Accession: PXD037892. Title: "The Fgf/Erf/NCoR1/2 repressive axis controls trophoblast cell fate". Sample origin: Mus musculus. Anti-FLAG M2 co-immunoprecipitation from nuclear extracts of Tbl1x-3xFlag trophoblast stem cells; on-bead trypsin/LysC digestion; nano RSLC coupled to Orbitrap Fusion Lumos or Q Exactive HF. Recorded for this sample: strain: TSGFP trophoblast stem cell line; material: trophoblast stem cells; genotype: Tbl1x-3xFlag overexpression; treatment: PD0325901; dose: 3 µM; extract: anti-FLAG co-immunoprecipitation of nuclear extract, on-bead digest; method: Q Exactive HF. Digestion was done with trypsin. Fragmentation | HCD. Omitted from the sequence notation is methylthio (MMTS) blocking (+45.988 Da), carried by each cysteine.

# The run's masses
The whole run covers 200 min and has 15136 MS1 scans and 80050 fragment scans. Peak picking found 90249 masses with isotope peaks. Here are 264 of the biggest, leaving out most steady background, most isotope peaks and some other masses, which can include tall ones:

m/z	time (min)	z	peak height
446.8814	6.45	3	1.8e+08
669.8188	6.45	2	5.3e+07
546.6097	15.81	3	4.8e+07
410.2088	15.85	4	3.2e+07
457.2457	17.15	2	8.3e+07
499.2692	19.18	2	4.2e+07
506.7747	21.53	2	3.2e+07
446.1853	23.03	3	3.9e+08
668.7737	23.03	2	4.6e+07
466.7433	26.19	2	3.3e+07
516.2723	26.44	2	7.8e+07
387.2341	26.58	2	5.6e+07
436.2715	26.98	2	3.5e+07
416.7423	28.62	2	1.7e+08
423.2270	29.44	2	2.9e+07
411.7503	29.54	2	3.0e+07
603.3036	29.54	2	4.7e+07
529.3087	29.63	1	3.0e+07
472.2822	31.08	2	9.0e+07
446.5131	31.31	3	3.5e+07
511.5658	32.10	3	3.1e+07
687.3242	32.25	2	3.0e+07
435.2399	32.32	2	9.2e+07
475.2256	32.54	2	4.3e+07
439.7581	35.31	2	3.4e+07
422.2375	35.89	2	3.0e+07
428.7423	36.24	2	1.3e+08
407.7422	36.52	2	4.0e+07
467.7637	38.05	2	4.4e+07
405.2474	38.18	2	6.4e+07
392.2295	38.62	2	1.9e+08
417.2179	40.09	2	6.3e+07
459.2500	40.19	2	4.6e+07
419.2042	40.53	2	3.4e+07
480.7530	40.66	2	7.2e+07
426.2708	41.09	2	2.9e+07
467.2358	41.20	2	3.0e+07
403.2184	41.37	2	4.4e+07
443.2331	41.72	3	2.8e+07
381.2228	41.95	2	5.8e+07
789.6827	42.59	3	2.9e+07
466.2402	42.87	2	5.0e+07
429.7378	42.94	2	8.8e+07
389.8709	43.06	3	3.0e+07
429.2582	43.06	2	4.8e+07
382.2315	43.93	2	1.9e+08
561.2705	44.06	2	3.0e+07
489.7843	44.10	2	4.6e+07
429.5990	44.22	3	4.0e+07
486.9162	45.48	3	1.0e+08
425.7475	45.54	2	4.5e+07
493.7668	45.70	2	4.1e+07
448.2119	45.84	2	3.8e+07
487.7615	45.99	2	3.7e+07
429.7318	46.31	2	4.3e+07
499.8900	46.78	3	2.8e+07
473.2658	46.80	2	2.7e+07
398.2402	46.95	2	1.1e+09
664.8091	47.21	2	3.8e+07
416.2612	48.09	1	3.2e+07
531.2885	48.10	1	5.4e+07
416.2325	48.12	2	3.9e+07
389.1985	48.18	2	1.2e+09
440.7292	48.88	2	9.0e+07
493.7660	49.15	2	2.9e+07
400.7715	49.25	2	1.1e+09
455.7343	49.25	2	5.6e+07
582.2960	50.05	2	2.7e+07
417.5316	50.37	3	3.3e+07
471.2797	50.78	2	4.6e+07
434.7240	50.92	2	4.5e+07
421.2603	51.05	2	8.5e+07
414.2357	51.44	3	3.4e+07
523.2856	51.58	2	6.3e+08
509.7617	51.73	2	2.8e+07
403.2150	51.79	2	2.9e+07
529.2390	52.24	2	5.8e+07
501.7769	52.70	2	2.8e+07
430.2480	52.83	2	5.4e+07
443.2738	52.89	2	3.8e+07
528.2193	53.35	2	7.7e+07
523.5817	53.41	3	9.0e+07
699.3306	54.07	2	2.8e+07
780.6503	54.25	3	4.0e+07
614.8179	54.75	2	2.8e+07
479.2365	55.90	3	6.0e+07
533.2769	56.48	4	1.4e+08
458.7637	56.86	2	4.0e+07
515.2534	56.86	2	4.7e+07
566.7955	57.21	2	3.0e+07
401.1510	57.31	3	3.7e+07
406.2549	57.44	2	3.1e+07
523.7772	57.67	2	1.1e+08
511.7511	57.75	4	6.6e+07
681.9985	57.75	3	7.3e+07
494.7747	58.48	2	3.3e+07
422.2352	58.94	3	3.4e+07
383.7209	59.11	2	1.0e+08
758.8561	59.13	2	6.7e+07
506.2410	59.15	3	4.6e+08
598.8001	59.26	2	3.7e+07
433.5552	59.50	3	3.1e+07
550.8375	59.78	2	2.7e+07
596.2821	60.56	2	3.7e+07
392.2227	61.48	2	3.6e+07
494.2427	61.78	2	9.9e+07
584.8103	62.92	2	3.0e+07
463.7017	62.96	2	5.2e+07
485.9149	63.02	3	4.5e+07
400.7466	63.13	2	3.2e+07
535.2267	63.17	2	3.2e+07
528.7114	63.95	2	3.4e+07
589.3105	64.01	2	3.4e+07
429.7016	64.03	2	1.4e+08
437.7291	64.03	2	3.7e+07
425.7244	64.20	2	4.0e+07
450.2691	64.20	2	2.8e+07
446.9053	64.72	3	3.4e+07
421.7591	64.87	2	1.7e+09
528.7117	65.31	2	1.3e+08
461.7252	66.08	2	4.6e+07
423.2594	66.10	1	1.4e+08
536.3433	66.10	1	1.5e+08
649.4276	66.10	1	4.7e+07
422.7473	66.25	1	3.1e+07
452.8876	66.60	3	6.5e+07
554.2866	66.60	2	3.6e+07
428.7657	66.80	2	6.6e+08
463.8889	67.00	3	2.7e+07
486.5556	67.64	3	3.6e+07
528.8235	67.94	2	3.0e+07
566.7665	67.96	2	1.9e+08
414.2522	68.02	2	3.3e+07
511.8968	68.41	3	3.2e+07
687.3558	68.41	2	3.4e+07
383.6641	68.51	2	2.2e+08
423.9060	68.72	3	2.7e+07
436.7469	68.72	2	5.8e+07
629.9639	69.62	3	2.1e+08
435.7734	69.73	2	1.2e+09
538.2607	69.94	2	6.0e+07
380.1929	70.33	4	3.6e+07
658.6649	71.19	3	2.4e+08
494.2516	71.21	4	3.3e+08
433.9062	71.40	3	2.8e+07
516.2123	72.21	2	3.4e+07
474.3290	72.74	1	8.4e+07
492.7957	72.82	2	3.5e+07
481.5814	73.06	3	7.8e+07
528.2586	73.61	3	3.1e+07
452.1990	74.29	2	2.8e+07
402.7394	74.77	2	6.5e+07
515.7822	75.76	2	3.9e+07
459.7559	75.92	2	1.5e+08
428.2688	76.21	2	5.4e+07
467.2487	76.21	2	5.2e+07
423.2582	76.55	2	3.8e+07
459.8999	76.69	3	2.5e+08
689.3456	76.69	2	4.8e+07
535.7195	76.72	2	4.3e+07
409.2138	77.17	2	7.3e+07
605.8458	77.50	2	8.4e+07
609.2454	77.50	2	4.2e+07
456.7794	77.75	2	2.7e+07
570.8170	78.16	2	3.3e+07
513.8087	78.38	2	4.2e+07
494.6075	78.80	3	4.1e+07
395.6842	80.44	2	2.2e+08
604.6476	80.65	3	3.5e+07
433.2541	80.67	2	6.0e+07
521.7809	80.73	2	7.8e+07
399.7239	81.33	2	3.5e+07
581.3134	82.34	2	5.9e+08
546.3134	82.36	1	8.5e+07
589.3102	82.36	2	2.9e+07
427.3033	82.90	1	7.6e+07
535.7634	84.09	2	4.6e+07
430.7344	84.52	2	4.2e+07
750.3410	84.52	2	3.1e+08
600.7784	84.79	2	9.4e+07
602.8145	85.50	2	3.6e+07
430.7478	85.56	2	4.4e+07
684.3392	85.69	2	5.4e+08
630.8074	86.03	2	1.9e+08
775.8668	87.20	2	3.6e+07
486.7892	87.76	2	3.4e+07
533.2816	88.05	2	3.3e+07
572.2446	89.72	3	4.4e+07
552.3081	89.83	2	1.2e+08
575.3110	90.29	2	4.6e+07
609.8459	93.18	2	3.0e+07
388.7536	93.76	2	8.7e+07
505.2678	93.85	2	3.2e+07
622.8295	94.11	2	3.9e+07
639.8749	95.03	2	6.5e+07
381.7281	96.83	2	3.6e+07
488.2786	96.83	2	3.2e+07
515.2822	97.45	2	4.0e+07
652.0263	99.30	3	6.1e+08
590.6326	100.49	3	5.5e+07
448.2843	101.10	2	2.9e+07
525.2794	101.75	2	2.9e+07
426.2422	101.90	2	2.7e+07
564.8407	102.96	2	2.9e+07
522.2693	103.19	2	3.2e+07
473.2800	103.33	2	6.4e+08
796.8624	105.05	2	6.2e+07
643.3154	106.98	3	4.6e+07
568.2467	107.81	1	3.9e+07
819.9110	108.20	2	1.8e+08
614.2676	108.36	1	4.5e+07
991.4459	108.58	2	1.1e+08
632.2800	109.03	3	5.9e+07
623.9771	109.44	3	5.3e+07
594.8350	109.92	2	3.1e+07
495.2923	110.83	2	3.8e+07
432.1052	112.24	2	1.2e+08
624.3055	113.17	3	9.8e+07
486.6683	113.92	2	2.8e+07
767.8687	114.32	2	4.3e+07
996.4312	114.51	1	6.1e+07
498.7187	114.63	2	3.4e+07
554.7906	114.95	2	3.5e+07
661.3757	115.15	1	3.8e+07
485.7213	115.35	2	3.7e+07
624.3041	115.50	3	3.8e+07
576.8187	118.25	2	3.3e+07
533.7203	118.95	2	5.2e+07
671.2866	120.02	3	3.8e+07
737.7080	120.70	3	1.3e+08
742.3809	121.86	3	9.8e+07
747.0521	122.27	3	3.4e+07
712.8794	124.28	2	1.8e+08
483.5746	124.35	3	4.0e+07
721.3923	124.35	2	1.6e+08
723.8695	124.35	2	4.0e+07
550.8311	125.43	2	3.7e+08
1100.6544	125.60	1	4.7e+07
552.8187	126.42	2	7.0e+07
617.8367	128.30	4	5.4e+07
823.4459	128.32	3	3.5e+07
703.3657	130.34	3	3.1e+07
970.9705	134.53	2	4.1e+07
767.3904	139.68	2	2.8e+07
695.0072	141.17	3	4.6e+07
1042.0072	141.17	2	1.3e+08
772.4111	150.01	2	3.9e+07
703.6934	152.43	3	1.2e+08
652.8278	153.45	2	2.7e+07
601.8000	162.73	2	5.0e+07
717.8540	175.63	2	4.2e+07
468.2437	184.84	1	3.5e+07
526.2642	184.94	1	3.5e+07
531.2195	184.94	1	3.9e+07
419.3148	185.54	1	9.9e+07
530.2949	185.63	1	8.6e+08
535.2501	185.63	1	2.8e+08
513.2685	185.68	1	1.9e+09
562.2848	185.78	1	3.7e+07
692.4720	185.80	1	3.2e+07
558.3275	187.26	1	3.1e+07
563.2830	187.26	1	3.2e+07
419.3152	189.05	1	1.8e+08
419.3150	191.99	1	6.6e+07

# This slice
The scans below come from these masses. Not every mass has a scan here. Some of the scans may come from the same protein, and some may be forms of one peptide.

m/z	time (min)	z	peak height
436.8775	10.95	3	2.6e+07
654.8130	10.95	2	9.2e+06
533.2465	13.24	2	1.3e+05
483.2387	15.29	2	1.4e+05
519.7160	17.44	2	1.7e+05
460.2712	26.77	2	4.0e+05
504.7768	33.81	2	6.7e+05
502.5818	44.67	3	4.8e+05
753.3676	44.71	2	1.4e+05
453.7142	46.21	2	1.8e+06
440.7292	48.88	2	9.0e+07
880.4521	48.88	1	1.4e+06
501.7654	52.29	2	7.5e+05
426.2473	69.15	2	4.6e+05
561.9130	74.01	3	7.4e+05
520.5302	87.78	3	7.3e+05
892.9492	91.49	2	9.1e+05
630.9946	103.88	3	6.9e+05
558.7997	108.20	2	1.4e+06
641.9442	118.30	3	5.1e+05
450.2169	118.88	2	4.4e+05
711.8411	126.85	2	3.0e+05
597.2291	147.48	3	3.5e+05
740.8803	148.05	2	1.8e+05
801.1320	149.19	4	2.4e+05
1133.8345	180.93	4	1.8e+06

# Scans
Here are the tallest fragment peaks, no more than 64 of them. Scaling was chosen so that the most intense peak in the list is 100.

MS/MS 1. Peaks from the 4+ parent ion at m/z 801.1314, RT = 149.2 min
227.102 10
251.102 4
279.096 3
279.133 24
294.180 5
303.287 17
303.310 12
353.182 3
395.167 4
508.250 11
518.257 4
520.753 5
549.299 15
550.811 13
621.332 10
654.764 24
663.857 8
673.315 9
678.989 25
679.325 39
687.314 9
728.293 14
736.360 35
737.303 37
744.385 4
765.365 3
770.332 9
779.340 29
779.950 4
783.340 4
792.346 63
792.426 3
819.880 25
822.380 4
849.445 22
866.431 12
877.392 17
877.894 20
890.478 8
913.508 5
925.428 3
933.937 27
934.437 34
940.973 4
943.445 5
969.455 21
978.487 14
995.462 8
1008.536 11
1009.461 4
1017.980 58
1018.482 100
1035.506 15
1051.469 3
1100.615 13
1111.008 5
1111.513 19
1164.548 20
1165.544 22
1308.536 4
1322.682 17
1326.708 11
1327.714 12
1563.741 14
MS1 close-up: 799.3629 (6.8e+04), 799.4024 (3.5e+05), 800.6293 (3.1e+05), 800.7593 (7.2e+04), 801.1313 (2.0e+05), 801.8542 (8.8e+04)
Best hit: AAHDLLDIEGEPALDCRPIQETTDSISSR as its M+3 isotope (99%)
Protein: Microtubule-actin cross-linking factor 1, isoforms 1/2/3/4 (Macf1, Q9QXZ0)
Matched peaks: b(4) = 395.167, b(5) = 508.250, b(10)++ = 518.257, y(5) = 549.299, b(6) = 621.332, y(18)+++ = 678.989, y(18)+++ iso1 = 679.325, b(7) = 736.360, y(7) = 765.365, y(14)++ = 819.880, b(8) = 849.445, y(15)++ = 877.392, y(15)++ iso1 = 877.894, y(16)-NH3++ = 925.428, y(16)++ = 933.937, y(16)++ iso1 = 934.437, y(17)++ = 969.455, b(9) = 978.487, y(9) = 995.462, y(18)-NH3++ = 1009.461, y(18)++ = 1017.980, y(18)++ iso1 = 1018.482, b(10) = 1035.506, y(20)++ = 1111.008, y(20)++ iso1 = 1111.513, b(11) = 1164.548, b(11) iso1 = 1165.544

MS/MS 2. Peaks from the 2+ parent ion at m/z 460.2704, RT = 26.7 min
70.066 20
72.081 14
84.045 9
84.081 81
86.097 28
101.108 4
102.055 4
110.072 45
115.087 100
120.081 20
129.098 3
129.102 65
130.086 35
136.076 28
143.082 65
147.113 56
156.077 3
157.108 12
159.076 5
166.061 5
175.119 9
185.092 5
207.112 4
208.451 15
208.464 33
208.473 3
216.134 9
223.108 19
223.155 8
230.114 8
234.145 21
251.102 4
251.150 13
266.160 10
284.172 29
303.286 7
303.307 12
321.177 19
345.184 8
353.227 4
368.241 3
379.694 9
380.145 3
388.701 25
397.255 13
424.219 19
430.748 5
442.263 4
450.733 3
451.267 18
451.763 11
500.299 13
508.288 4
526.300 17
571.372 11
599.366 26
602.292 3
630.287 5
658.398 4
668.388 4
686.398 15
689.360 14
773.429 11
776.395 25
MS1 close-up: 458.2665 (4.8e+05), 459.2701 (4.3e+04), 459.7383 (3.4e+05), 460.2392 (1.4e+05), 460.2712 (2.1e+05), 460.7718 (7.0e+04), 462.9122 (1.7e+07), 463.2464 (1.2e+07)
Best hit: RPVFVSSK (99%)
Protein: Zinc finger CCCH-type antiviral protein 1 (Zc3hav1, Q3UPF5)
Matched peaks: Imm-P = 70.066, Imm-V = 72.081, Imm-K-NH3 = 84.081, Imm-K = 101.108, Imm-F = 120.081, y(1)-H2O = 129.102, y(1)-NH3 = 130.086, y(1) = 147.113, y(2)-H2O = 216.134, y(2) = 234.145, y(3) = 321.177, b(3) = 353.227, parent-H2O++ = 451.267, parent-NH3++ = 451.763, b(4) = 500.299, a(5) = 571.372, b(5) = 599.366, b(6)-H2O = 668.388, b(6) = 686.398, b(7) = 773.429

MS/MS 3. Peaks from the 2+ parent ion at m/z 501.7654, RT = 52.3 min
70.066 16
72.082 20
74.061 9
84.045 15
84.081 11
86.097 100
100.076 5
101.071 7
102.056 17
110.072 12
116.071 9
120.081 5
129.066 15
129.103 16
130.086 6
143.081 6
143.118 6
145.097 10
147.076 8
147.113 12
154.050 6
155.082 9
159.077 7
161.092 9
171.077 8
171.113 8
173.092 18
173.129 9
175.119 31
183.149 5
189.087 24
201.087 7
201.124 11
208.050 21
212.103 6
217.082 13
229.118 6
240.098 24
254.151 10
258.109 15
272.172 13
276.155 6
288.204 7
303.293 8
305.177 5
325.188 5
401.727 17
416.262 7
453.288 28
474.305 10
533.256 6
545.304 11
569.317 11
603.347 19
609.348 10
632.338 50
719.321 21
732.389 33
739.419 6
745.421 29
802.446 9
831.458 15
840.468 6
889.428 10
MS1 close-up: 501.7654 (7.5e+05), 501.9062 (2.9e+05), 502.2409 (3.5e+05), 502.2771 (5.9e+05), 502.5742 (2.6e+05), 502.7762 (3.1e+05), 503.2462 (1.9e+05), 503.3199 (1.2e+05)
Best hit: EQISEQLR (99%)
Protein: Microtubule-actin cross-linking factor 1, isoforms 1/2/3/4 (Macf1, Q9QXZ0)
Matched peaks: Imm-E-H2O = 84.045, Imm-L/I = 86.097, Imm-Q = 101.071, a(1) = 102.056, y(1) = 175.119, b(2)-H2O = 240.098, b(2) = 258.109, y(2) = 288.204, y(3) = 416.262, y(4) = 545.304, y(5) = 632.338, y(6) = 745.421

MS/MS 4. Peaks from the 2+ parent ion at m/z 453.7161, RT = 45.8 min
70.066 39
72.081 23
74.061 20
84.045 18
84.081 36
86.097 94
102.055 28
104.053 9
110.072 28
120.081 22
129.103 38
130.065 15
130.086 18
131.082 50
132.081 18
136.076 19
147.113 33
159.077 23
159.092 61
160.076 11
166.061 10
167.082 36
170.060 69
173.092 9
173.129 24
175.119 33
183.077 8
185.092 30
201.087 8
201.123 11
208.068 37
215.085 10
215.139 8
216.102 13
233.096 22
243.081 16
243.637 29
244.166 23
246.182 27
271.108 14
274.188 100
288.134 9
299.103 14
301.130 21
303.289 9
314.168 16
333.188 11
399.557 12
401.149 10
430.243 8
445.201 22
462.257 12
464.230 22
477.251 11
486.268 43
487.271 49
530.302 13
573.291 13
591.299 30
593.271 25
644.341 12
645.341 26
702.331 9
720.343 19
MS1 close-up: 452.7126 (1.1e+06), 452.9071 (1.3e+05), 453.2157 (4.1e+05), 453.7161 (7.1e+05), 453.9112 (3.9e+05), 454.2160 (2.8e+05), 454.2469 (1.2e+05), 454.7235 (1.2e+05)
Best hit: WEESEVK (90%) / EAIEMASR (5%)
Different peptides fit this precursor.
Matched peaks (top candidate): Imm-V = 72.081, Imm-E-H2O = 84.045, Imm-K-NH3 = 84.081, Imm-E = 102.055, y(1)-H2O = 129.103, y(1)-NH3 = 130.086, y(1) = 147.113, Imm-W = 159.092, y(2) = 246.182, a(2) = 288.134, parent-NH3++ = 445.201, y(4) = 462.257, y(5)-H2O = 573.291, y(5) = 591.299, y(6)-H2O = 702.331, y(6) = 720.343

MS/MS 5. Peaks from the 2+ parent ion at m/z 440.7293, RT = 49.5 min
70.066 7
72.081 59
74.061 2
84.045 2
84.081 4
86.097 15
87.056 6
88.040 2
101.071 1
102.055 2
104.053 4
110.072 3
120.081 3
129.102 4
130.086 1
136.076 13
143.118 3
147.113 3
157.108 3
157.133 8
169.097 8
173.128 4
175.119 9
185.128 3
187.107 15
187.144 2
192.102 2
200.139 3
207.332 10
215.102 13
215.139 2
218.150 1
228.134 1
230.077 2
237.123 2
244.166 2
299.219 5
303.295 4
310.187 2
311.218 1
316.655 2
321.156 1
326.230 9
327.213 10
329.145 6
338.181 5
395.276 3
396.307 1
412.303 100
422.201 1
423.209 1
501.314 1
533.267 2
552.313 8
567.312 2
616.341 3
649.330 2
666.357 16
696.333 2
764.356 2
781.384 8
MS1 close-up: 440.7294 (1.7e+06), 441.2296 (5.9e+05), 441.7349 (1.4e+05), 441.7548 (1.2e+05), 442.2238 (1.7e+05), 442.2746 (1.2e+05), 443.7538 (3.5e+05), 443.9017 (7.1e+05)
Best hit: VDNLTYR (98%)
Protein: Serine/arginine-rich splicing factor 2 (Srsf2, Q62093)
Matched peaks: Imm-V = 72.081, Imm-T = 74.061, Imm-L/I = 86.097, Imm-N = 87.056, Imm-D = 88.040, Imm-Y = 136.076, y(1)-H2O = 157.108, y(1) = 175.119, a(2) = 187.107, LT-CO internal = 187.144, NL-CO internal = 200.139, b(2) = 215.102, LT internal = 215.139, NL internal = 228.134, DN internal = 230.077, y(2)-NH3 = 321.156, b(3) = 329.145, y(2) = 338.181, y(3)-NH3 = 422.201, y(4) = 552.313, y(5)-NH3 = 649.330, y(5) = 666.357, y(6)-NH3 = 764.356, y(6) = 781.384

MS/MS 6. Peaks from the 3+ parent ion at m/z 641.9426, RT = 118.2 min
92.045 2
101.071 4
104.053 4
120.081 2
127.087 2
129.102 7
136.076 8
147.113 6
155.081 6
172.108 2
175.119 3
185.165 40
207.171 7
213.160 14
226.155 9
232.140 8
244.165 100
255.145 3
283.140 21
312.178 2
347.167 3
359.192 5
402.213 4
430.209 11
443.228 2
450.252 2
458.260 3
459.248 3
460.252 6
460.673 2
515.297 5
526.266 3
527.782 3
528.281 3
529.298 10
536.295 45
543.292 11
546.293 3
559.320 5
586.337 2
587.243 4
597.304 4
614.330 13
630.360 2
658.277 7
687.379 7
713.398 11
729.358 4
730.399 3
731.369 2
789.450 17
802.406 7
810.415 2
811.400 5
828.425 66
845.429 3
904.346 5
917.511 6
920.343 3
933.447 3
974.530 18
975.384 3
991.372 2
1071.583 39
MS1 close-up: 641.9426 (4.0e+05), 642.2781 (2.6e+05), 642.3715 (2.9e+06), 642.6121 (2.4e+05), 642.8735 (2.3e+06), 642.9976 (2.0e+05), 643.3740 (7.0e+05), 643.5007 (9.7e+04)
Best hit: RDAEDAM(ox)DAMDGAVLDGR (85%) / RDAEDAMDAM(ox)DGAVLDGR (5%)
The site of the modification is ambiguous.
Protein: Serine/arginine-rich splicing factor 2 (Srsf2, Q62093)
Matched peaks (top candidate): Imm-M = 104.053, y(1) = 175.119, y(2) = 232.140, y(3) = 347.167, y(4)-NH3 = 443.228, y(4) = 460.252, b(8)++ = 460.673, y(5) = 559.320, b(5) = 587.243, y(6) = 630.360, b(6) = 658.277, y(7) = 687.379, y(8) = 802.406, b(8) = 920.343, y(9) = 933.447, b(9) = 991.372

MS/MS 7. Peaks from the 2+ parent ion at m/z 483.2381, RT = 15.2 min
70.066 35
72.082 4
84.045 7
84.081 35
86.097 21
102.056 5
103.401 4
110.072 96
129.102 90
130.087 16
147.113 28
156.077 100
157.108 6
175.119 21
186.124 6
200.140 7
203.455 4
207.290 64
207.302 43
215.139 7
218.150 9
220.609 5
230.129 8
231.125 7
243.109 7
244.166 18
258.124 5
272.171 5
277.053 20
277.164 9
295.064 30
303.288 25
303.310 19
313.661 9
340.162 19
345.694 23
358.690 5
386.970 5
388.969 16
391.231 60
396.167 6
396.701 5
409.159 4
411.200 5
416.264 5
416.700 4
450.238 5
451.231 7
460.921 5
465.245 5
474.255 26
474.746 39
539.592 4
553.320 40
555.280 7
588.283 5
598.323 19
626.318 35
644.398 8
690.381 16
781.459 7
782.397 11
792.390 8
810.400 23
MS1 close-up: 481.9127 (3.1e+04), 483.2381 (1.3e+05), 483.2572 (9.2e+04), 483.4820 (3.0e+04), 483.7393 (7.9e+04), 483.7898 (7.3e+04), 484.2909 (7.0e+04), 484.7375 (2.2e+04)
Best hit: RHFNAPSH (95%)
Protein: Large ribosomal subunit protein uL24 (Rpl26, P61255)
Matched peaks: Imm-P = 70.066, Imm-H = 110.072, y(1) = 156.077, y(2) = 243.109, b(5)++ = 313.661, y(3) = 340.162, b(7)-H2O++ = 396.701, y(4) = 411.200, b(4) = 555.280, a(5) = 598.323, b(5) = 626.318, b(7)-H2O = 792.390, b(7) = 810.400

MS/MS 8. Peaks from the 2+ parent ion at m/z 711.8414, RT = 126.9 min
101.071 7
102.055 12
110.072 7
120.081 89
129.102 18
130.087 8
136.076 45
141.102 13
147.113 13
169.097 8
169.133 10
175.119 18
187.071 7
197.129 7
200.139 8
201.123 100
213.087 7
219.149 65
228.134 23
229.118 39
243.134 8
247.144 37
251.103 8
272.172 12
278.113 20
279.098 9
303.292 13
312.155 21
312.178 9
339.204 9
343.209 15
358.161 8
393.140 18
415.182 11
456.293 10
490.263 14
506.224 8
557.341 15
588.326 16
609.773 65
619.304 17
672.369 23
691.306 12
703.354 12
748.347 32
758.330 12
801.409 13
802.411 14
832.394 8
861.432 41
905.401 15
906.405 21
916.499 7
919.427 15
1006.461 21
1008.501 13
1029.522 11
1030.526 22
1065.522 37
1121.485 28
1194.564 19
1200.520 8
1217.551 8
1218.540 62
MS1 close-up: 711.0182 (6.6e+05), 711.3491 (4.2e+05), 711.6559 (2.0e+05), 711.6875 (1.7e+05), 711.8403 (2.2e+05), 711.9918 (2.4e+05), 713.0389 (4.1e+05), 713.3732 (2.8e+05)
Best hit: DIEGFLEENQTK (99%)
Protein: Microtubule-actin cross-linking factor 1, isoforms 1/2/3/4 (Macf1, Q9QXZ0)
Matched peaks: Imm-Q = 101.071, Imm-E = 102.055, Imm-F = 120.081, y(1)-H2O = 129.102, y(1)-NH3 = 130.087, y(1) = 147.113, a(2) = 201.123, b(2) = 229.118, b(3) = 358.161, b(4) = 415.182, y(4) = 490.263, y(5) = 619.304, y(6) = 748.347, y(7) = 861.432, y(8) = 1008.501, y(9) = 1065.522, y(10) = 1194.564
Probably mixed in: AKGEEQDFPVDLEDTIAPR/3 at m/z 710.68, with y(1) = 175.119, b(2) = 200.139, y(2) = 272.172, y(3) = 343.209, y(4) = 456.293, y(5) = 557.341, y(6) = 672.369, b(7) = 758.330, y(7) = 801.409, b(8) = 905.401, y(9) = 1029.522

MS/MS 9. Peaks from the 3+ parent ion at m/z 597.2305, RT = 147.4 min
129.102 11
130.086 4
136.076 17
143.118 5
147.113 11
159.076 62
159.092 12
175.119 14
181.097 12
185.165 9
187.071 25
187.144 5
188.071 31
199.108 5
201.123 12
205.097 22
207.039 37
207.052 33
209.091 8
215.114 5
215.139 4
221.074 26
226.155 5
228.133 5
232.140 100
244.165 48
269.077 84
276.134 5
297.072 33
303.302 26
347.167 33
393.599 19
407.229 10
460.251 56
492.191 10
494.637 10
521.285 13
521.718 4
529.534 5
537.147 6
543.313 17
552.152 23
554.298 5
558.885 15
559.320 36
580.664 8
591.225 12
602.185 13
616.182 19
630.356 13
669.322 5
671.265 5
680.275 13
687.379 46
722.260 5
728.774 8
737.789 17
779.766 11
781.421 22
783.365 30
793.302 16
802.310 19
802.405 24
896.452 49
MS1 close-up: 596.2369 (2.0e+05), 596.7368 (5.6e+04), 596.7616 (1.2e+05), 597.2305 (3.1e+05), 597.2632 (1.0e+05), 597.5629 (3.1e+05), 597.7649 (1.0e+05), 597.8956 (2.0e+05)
Compared with scan 6, this peptide measures about 134.14 Da lighter. The peaks in common include that scan's y(1), y(2), y(3), y(4), y(5), y(6), y(7) and y(8).
Best hit: DAEDAMDAMDGAVLDGR plus a potassium ion in place of a proton (+37.956 Da), site not determined (90%)
Protein: Serine/arginine-rich splicing factor 2 (Srsf2, Q62093)
Matched peaks: a(2) = 159.076, y(1) = 175.119, b(2) = 187.071, y(2)-NH3 = 215.114, GAV internal = 228.133, y(2) = 232.140, y(3) = 347.167, y(4) = 460.251, y(16)+++ = 558.885, y(5) = 559.320, parent-H2O+++ = 591.225, y(6) = 630.356, y(13)-H2O++ = 671.265, y(13)++ = 680.275, y(7) = 687.379, y(14)++ = 737.789, y(15)-H2O++ = 793.302, y(15)++ = 802.310, y(8) = 802.405

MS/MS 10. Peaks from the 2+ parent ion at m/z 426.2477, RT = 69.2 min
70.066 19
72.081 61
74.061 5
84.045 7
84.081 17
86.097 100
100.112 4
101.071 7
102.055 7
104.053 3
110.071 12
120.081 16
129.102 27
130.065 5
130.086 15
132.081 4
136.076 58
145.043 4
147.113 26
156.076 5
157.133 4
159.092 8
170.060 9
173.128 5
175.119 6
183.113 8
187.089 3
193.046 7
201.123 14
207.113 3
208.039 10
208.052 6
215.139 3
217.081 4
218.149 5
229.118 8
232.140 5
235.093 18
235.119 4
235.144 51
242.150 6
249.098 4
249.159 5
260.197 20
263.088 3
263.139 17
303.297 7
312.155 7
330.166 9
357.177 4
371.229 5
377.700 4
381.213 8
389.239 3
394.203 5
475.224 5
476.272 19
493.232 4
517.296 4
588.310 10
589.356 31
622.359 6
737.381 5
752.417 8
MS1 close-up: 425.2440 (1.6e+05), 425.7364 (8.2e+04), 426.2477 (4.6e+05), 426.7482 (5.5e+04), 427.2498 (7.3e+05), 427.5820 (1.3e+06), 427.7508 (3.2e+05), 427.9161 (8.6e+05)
Best hit: VYISELK (99%)
Protein: Microtubule-actin cross-linking factor 1, isoforms 1/2/3/4 (Macf1, Q9QXZ0)
Matched peaks: Imm-V = 72.081, Imm-E-H2O = 84.045, Imm-K-NH3 = 84.081, Imm-L/I = 86.097, Imm-E = 102.055, y(1)-H2O = 129.102, y(1)-NH3 = 130.086, Imm-Y = 136.076, y(1) = 147.113, IS-CO internal = 173.128, IS-H2O internal = 183.113, IS internal = 201.123, SE internal = 217.081, a(2) = 235.144, y(2) = 260.197, b(2) = 263.139, ISE-H2O internal = 312.155, ISE internal = 330.166, y(3)-H2O = 371.229, y(3) = 389.239, y(4) = 476.272, YISE internal = 493.232, y(5) = 589.356, y(6) = 752.417

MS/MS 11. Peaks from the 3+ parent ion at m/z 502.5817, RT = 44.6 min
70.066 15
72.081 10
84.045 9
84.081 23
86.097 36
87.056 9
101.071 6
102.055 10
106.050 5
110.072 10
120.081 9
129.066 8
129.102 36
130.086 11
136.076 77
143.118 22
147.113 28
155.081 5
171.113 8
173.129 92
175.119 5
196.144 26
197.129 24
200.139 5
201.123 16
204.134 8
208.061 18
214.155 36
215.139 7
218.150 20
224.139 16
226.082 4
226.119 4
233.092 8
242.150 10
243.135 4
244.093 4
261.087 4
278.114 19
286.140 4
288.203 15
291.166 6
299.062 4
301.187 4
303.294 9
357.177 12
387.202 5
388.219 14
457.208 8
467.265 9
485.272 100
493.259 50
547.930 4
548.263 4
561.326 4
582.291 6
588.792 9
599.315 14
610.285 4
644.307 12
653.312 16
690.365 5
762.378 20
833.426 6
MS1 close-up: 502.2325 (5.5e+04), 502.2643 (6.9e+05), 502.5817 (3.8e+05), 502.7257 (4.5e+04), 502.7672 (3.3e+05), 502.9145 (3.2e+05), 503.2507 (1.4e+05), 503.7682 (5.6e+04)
Best hit: SLENEDKEETLAK (99%)
Protein: Microtubule-actin cross-linking factor 1, isoforms 1/2/3/4 (Macf1, Q9QXZ0)
Matched peaks: Imm-E-H2O = 84.045, Imm-K-NH3 = 84.081, Imm-L/I = 86.097, Imm-N = 87.056, Imm-E = 102.055, y(1)-H2O = 129.102, y(1)-NH3 = 130.086, y(1) = 147.113, a(2) = 173.129, y(2)-H2O = 200.139, b(2) = 201.123, y(2) = 218.150, LEN internal = 357.177, y(5) = 561.326, y(10)++ = 588.792, y(11)-H2O++ = 644.307, y(11)++ = 653.312, y(6) = 690.365
Probably mixed in: QIYNPPSGK/2 at m/z 502.27, with y(2) = 204.134, b(2) = 242.150, y(3) = 291.166, y(4) = 388.219, y(5) = 485.272, y(6) = 599.315, y(7) = 762.378

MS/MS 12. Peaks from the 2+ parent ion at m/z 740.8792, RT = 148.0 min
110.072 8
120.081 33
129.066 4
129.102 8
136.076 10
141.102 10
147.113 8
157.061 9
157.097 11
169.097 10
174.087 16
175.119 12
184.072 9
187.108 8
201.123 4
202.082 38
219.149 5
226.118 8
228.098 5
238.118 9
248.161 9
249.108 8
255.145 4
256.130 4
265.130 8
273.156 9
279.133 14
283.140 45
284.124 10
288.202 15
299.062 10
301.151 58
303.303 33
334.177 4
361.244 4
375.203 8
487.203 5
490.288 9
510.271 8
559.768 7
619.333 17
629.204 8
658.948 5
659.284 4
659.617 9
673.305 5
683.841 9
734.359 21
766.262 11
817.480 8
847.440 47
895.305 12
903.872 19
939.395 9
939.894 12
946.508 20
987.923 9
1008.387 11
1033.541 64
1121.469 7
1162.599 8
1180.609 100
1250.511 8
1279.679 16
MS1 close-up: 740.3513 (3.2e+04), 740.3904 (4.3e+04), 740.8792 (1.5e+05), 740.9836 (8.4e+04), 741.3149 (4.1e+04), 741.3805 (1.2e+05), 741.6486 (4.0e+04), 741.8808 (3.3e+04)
Best hit: NSVFSVLDEEITK (99%)
Protein: Microtubule-actin cross-linking factor 1, isoforms 1/2/3/4 (Macf1, Q9QXZ0)
Matched peaks: Imm-F = 120.081, y(1)-H2O = 129.102, y(1) = 147.113, SV-H2O internal = 169.097, a(2) = 174.087, b(2)-H2O = 184.072, SV internal = 187.108, b(2) = 202.082, y(2) = 248.161, a(3) = 273.156, b(3)-H2O = 283.140, b(3)-NH3 = 284.124, b(3) = 301.151, SVF internal = 334.177, y(3) = 361.244, LDEE internal = 487.203, y(4) = 490.288, y(5) = 619.333, y(6) = 734.359, y(7) = 847.440, y(8) = 946.508, y(9) = 1033.541, y(10)-H2O = 1162.599, y(10) = 1180.609, y(11) = 1279.679

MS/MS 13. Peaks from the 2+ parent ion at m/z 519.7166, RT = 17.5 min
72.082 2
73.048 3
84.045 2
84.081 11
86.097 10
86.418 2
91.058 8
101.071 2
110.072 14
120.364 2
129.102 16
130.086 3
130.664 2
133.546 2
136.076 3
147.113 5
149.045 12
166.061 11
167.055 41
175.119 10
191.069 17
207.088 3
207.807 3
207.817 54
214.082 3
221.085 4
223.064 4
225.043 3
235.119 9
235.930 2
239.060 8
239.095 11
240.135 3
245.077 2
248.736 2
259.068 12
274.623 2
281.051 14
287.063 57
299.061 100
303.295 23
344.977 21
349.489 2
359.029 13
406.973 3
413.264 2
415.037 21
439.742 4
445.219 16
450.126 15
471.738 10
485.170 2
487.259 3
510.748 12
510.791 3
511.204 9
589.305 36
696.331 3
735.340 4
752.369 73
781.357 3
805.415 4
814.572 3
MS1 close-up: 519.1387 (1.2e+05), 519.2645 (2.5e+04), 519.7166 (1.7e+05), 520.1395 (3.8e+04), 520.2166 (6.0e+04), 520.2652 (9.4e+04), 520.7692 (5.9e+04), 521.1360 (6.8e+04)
Best hit: CHYAQSQR (90%)
Protein: Zinc finger CCCH-type antiviral protein 1 (Zc3hav1, Q3UPF5)
Matched peaks: Imm-Q-NH3 = 84.045, Imm-Q = 101.071, Imm-H = 110.072, Imm-Y = 136.076, y(1) = 175.119, a(2) = 259.068, b(2) = 287.063, y(7)++ = 445.219, b(3) = 450.126, parent-NH3++ = 511.204, y(5) = 589.305, y(6)-NH3 = 735.340, y(6) = 752.369

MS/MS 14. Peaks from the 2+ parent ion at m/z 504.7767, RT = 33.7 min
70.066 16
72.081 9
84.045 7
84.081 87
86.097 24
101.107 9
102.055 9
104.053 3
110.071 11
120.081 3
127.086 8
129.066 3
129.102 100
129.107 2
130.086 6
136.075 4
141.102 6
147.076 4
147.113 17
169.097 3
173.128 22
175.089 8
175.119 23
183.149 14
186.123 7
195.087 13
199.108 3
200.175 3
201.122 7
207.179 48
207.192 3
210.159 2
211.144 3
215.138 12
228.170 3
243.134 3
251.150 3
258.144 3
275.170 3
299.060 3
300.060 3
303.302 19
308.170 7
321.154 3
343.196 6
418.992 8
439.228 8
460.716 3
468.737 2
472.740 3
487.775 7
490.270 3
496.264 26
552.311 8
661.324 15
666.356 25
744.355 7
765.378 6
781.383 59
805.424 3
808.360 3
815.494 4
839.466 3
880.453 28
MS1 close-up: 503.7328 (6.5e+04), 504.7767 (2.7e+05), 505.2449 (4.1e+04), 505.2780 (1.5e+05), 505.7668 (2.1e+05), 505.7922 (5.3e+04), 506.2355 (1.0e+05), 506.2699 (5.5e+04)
Against scan 5, this peptide measures about 128.09 Da heavier. The peaks in common include that scan's y(1), y(4), y(5) and y(6). Shifted by that mass: scan 5's b(2) to 343.196 (b(3) here).
Best hit: KVDNLTYR (99%)
Protein: Serine/arginine-rich splicing factor 2 (Srsf2, Q62093)
Matched peaks: Imm-V = 72.081, Imm-K-NH3 = 84.081, Imm-L/I = 86.097, a(1) = 101.107, Imm-Y = 136.075, y(1) = 175.119, a(2) = 200.175, b(2)-H2O = 210.159, b(2)-NH3 = 211.144, b(2) = 228.170, y(2)-NH3 = 321.154, b(3) = 343.196, y(3) = 439.228, parent-NH3++ = 496.264, y(4) = 552.311, y(5) = 666.356, y(6) = 781.383, y(7) = 880.453

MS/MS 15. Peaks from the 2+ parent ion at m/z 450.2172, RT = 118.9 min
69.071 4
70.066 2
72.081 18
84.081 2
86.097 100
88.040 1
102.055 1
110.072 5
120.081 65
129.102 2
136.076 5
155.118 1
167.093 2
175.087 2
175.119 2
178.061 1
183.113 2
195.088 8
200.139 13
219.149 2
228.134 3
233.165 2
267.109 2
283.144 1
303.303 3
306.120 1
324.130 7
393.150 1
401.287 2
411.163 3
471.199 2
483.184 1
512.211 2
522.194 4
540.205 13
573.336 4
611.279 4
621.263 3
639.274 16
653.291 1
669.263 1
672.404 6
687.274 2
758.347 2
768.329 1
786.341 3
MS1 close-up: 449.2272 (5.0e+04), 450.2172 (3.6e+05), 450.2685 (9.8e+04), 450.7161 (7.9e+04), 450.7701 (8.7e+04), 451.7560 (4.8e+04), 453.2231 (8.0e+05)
Best hit: unidentified

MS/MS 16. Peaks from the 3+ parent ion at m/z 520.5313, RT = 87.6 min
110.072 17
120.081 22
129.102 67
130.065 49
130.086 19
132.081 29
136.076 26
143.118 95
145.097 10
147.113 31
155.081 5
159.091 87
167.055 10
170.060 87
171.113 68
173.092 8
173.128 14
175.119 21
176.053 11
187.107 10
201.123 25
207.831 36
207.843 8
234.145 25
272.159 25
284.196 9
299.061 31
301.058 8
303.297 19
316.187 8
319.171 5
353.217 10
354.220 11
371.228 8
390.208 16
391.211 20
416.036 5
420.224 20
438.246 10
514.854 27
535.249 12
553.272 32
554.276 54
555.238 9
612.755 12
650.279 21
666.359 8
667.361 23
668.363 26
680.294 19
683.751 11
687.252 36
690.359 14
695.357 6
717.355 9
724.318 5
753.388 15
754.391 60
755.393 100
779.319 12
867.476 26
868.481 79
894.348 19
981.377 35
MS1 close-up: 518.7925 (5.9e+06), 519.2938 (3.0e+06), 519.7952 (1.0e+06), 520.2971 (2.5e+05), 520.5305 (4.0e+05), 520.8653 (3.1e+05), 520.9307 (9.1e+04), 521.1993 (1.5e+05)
Best hit: WCDKSDEDDWSK (99%)
Protein: ATP-dependent RNA helicase DDX3X (Ddx3x, Q62167)
Matched peaks: y(1)-H2O = 129.102, y(1)-NH3 = 130.086, y(1) = 147.113, Imm-W = 159.091, y(2) = 234.145, y(3) = 420.224, parent-NH3+++ = 514.854, y(4) = 535.249, y(9)++ = 555.238, y(10)++ = 612.755, y(5) = 650.279, y(11)++ = 687.252, y(6) = 779.319, y(7) = 894.348, y(8) = 981.377

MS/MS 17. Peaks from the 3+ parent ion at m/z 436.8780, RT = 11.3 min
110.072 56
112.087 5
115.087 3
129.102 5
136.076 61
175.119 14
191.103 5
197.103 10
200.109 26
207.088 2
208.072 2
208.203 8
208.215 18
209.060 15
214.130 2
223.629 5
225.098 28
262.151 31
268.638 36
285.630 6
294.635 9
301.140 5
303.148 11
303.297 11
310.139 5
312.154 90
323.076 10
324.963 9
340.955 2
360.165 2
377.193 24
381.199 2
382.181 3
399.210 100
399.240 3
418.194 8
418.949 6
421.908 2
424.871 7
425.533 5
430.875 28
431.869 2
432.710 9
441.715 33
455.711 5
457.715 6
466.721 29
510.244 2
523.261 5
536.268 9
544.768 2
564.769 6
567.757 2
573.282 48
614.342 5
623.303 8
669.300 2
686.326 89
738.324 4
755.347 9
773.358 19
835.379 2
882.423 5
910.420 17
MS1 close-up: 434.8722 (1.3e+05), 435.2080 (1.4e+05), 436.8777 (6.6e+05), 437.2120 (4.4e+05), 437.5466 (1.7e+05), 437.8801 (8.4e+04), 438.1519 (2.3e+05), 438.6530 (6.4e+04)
Best hit: YGRPPDSHHSR (99%)
Protein: Serine/arginine-rich splicing factor 2 (Srsf2, Q62093)
Matched peaks: Imm-H = 110.072, Imm-R-NH3 = 112.087, Imm-Y = 136.076, y(1) = 175.119, y(3)-H2O++ = 191.103, SH-CO internal = 197.103, y(3)++ = 200.109, SH-H2O internal = 207.088, GR internal = 214.130, SH internal = 225.098, y(2) = 262.151, y(4)++ = 268.638, y(5)-H2O++ = 303.148, PPD internal = 310.139, y(5)++ = 312.154, b(3)-NH3 = 360.165, b(3) = 377.193, y(3)-H2O = 381.199, y(3)-NH3 = 382.181, y(3) = 399.210, y(7)++ = 418.194, parent-H2O+++ = 430.875, b(8)++ = 455.711, y(8)-H2O++ = 457.715, y(8)++ = 466.721, y(4) = 536.268, y(9)++ = 544.768, y(10)-NH3++ = 564.769, b(10)++ = 567.757, y(10)++ = 573.282, y(5) = 623.303, b(6)-NH3 = 669.300, b(6) = 686.326, y(6) = 738.324, b(7)-H2O = 755.347, b(7) = 773.358, y(7) = 835.379, a(8) = 882.423, b(8) = 910.420

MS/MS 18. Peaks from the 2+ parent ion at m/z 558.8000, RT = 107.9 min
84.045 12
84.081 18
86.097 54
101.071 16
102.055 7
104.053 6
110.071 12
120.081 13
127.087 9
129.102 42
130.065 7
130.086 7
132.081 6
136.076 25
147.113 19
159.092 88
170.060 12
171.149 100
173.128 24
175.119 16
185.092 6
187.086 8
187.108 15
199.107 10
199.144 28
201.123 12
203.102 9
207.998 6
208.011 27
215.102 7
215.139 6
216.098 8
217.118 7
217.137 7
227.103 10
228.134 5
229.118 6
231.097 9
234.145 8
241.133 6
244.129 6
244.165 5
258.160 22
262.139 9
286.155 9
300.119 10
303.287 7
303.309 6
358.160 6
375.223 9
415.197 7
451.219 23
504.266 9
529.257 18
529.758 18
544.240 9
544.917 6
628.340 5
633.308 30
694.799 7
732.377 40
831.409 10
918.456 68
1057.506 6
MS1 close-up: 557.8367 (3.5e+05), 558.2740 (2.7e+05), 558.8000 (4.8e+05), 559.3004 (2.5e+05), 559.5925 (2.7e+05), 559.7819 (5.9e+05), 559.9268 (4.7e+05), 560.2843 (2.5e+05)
Best hit: VVWVEEIDK (50%) / VVWVEELDK (50%)
The I/L forms fit the peaks equally well.
Protein: ATP-dependent RNA helicase DDX3X (Ddx3x, Q62167) (or a close relative)
Matched peaks (top candidate): Imm-E-H2O = 84.045, Imm-K-NH3 = 84.081, Imm-L/I = 86.097, Imm-E = 102.055, y(1)-H2O = 129.102, y(1)-NH3 = 130.086, y(1) = 147.113, Imm-W = 159.092, a(2) = 171.149, b(2) = 199.144, VE-CO internal = 201.123, VE internal = 229.118, y(2)-H2O = 244.129, VW-CO internal = 258.160, y(2) = 262.139, VW internal = 286.155, VEE internal = 358.160, y(3) = 375.223, WVE internal = 415.197, y(7)-NH3++ = 451.219, y(4) = 504.266, WVEE internal = 544.240, y(5) = 633.308, y(6) = 732.377, y(7) = 918.456

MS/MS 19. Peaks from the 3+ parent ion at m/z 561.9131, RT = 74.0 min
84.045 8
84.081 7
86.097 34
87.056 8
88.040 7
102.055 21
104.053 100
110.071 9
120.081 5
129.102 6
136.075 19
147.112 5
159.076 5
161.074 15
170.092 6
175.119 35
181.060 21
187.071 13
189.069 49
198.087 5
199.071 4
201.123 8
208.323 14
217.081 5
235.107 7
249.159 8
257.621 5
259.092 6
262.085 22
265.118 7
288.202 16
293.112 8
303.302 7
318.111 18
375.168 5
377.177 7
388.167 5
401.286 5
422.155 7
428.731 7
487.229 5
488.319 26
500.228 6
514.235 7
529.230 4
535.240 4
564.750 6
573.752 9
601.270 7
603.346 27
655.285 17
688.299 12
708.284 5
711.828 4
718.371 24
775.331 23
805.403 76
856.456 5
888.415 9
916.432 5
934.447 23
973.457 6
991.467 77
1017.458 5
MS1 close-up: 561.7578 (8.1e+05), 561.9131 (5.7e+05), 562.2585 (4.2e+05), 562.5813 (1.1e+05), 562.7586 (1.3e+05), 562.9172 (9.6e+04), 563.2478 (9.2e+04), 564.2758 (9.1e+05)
Best hit: NM(ox)LYEELSSSHSDR (99%)
Protein: Corepressor interacting with RBPJ 1 (Cir1, Q9DA19)
Matched peaks: Imm-E-H2O = 84.045, Imm-L/I = 86.097, a(1) = 87.056, Imm-D = 88.040, Imm-E = 102.055, Imm-M = 104.053, Imm-H = 110.071, Imm-Y = 136.075, y(1) = 175.119, b(2)-CH4SO = 198.087, y(4)++ = 257.621, b(2) = 262.085, b(3) = 375.168, y(3) = 377.177, y(7)++ = 388.167, YEE internal = 422.155, y(9)-H2O++ = 500.228, y(4) = 514.235, LYEE internal = 535.240, y(10)-H2O++ = 564.750, y(10)++ = 573.752, y(5) = 601.270, y(11)++ = 655.285, y(6) = 688.299, y(12)++ = 711.828, y(7) = 775.331, y(8) = 888.415, y(9) = 1017.458
Probably mixed in: MGESDDSILR/2 at m/z 561.76, with b(2) = 189.069, y(2) = 288.202, b(3) = 318.111, y(3) = 401.286, y(4) = 488.319, y(5) = 603.346, y(6) = 718.371, y(7) = 805.403, y(8) = 934.447, y(9) = 991.467

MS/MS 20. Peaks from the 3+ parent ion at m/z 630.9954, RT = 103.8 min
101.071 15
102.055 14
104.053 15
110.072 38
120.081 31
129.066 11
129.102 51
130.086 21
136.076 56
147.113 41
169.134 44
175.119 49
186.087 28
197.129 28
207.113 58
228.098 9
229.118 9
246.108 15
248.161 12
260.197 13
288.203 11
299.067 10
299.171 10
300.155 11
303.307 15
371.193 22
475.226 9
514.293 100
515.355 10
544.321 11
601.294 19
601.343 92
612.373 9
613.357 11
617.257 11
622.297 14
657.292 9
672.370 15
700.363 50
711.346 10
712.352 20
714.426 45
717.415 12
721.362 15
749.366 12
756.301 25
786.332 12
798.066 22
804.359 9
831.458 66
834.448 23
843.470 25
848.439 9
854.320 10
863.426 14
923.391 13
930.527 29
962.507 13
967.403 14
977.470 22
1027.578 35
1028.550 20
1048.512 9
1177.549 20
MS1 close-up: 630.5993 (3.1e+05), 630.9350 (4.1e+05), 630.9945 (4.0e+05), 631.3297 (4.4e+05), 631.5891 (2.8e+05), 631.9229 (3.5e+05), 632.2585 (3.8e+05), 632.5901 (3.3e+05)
Best hit: VRPCVVYGGAEIGQQIR (99%)
Protein: ATP-dependent RNA helicase DDX3X (Ddx3x, Q62167)
Matched peaks: Imm-Q = 101.071, Imm-E = 102.055, b(2)-NH3++ = 120.081, Imm-Y = 136.076, y(1) = 175.119, GGA internal = 186.087, y(2) = 288.203, IGQ internal = 299.171, EIG internal = 300.155, GAEI internal = 371.193, y(4) = 544.321, b(5) = 601.294, y(5) = 601.343, a(6) = 672.370, b(6) = 700.363, y(6) = 714.426, y(7) = 843.470, b(7) = 863.426, b(9) = 977.470, y(10) = 1028.550, b(10) = 1048.512, b(11) = 1177.549
Probably mixed in: KGDQCEFLHEYDMTK/3 at m/z 630.60, with y(1) = 147.113, y(2) = 248.161, y(5) = 657.292, y(6) = 786.332, b(7) = 854.320, y(7) = 923.391, b(8) = 967.403

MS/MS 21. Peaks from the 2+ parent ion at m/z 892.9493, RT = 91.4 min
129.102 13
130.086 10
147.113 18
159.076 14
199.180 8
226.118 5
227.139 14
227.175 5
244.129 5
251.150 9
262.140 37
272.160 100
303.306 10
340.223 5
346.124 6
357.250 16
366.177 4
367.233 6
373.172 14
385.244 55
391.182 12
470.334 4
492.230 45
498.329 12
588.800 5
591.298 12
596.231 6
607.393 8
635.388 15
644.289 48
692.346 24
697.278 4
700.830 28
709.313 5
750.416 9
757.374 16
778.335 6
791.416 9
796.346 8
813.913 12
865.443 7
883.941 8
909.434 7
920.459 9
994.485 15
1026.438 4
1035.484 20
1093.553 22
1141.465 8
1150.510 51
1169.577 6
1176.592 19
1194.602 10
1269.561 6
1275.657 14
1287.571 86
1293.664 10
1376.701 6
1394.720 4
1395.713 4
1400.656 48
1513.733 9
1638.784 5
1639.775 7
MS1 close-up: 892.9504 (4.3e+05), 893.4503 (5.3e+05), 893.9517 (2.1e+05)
Best hit: none found

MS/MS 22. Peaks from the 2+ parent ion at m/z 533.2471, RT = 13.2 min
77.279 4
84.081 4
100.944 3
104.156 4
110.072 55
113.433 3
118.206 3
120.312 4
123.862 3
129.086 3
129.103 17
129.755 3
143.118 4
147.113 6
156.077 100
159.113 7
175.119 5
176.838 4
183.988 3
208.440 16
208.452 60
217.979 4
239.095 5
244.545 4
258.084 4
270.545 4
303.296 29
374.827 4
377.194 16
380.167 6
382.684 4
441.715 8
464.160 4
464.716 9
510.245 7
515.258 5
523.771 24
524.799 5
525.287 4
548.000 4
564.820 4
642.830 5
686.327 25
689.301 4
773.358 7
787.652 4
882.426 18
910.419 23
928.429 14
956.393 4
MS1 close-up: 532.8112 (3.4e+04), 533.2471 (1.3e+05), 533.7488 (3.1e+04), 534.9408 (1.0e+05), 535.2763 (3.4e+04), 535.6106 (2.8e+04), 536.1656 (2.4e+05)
Compared with scan 17, the neutral mass is about 243.13 Da lighter. Recurring here: scan 17's b(3), b(6), b(7) and b(8). Shifted by that mass: that scan's y(3) to 156.077 (y(1) here), y(5) to 380.167 (y(3) here).
Best hit: YGRPPDSHH (90%)
Protein: Serine/arginine-rich splicing factor 2 (Srsf2, Q62093)
Matched peaks: Imm-H = 110.072, y(1) = 156.077, y(4)-H2O++ = 239.095, b(3) = 377.194, y(3) = 380.167, b(6) = 686.327, y(6) = 689.301, b(7) = 773.358, a(8) = 882.426, b(8) = 910.419

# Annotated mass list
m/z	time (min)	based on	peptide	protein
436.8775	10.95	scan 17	YGRPPDSHHSR	Srsf2
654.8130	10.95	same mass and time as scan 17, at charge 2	YGRPPDSHHSR	Srsf2
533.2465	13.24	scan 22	YGRPPDSHH	Srsf2
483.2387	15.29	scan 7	RHFNAPSH	Rpl26
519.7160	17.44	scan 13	CHYAQSQR	Zc3hav1
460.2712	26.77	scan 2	RPVFVSSK	Zc3hav1
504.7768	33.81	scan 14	KVDNLTYR	Srsf2
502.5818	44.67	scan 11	SLENEDKEETLAK	Macf1
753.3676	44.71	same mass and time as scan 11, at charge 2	SLENEDKEETLAK	Macf1
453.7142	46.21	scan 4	WEESEVK	-
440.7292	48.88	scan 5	VDNLTYR	Srsf2
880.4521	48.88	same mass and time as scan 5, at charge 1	VDNLTYR	Srsf2
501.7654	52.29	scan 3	EQISEQLR	Macf1
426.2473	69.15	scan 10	VYISELK	Macf1
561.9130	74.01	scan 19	NM(ox)LYEELSSSHSDR	Cir1
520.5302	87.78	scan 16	WCDKSDEDDWSK	Ddx3x
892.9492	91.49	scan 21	unlabelled	-
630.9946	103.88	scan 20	VRPCVVYGGAEIGQQIR	Ddx3x
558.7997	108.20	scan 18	VVWVEEIDK (I or L uncertain)	Ddx3x (or a close relative)
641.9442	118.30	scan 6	RDAEDAM(ox)DAMDGAVLDGR (site uncertain)	Srsf2
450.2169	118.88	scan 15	unlabelled	-
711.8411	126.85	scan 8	DIEGFLEENQTK	Macf1
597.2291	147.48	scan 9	DAEDAMDAMDGAVLDGR and a potassium ion in place of a proton (+37.956 Da), position not fixed by the fragments	Srsf2
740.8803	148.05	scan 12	NSVFSVLDEEITK	Macf1
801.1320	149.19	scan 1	AAHDLLDIEGEPALDCRPIQETTDSISSR as its M+3 isotope	Macf1
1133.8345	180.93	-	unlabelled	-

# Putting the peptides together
- Scans 1, 3, 8, 10, 11 and 12: 6 peptides of Microtubule-actin cross-linking factor 1, isoforms 1/2/3/4 (Macf1, Q9QXZ0). These scans cover residues 1035-1054, 1211-1223, 1505-1512, 3640-3651 and 4026-4054 of its 7354 residues.
- Scans 2 and 13: 2 peptides of Zinc finger CCCH-type antiviral protein 1 (Zc3hav1, Q3UPF5). These scans cover residues 96-103 and 772-779 of its 946 residues.
- Scans 5, 6, 9, 14, 17 and 22: 6 peptides of Serine/arginine-rich splicing factor 2 (Srsf2, Q62093). These scans cover residues 17-24, 66-83 and 92-102 of its 221 residues.
- Scans 16, 18 and 20: 3 peptides of ATP-dependent RNA helicase DDX3X (Ddx3x, Q62167). These scans cover residues 127-138, 295-311 and 419-427 of its 662 residues. 1 of the peptides could also come from a close relative.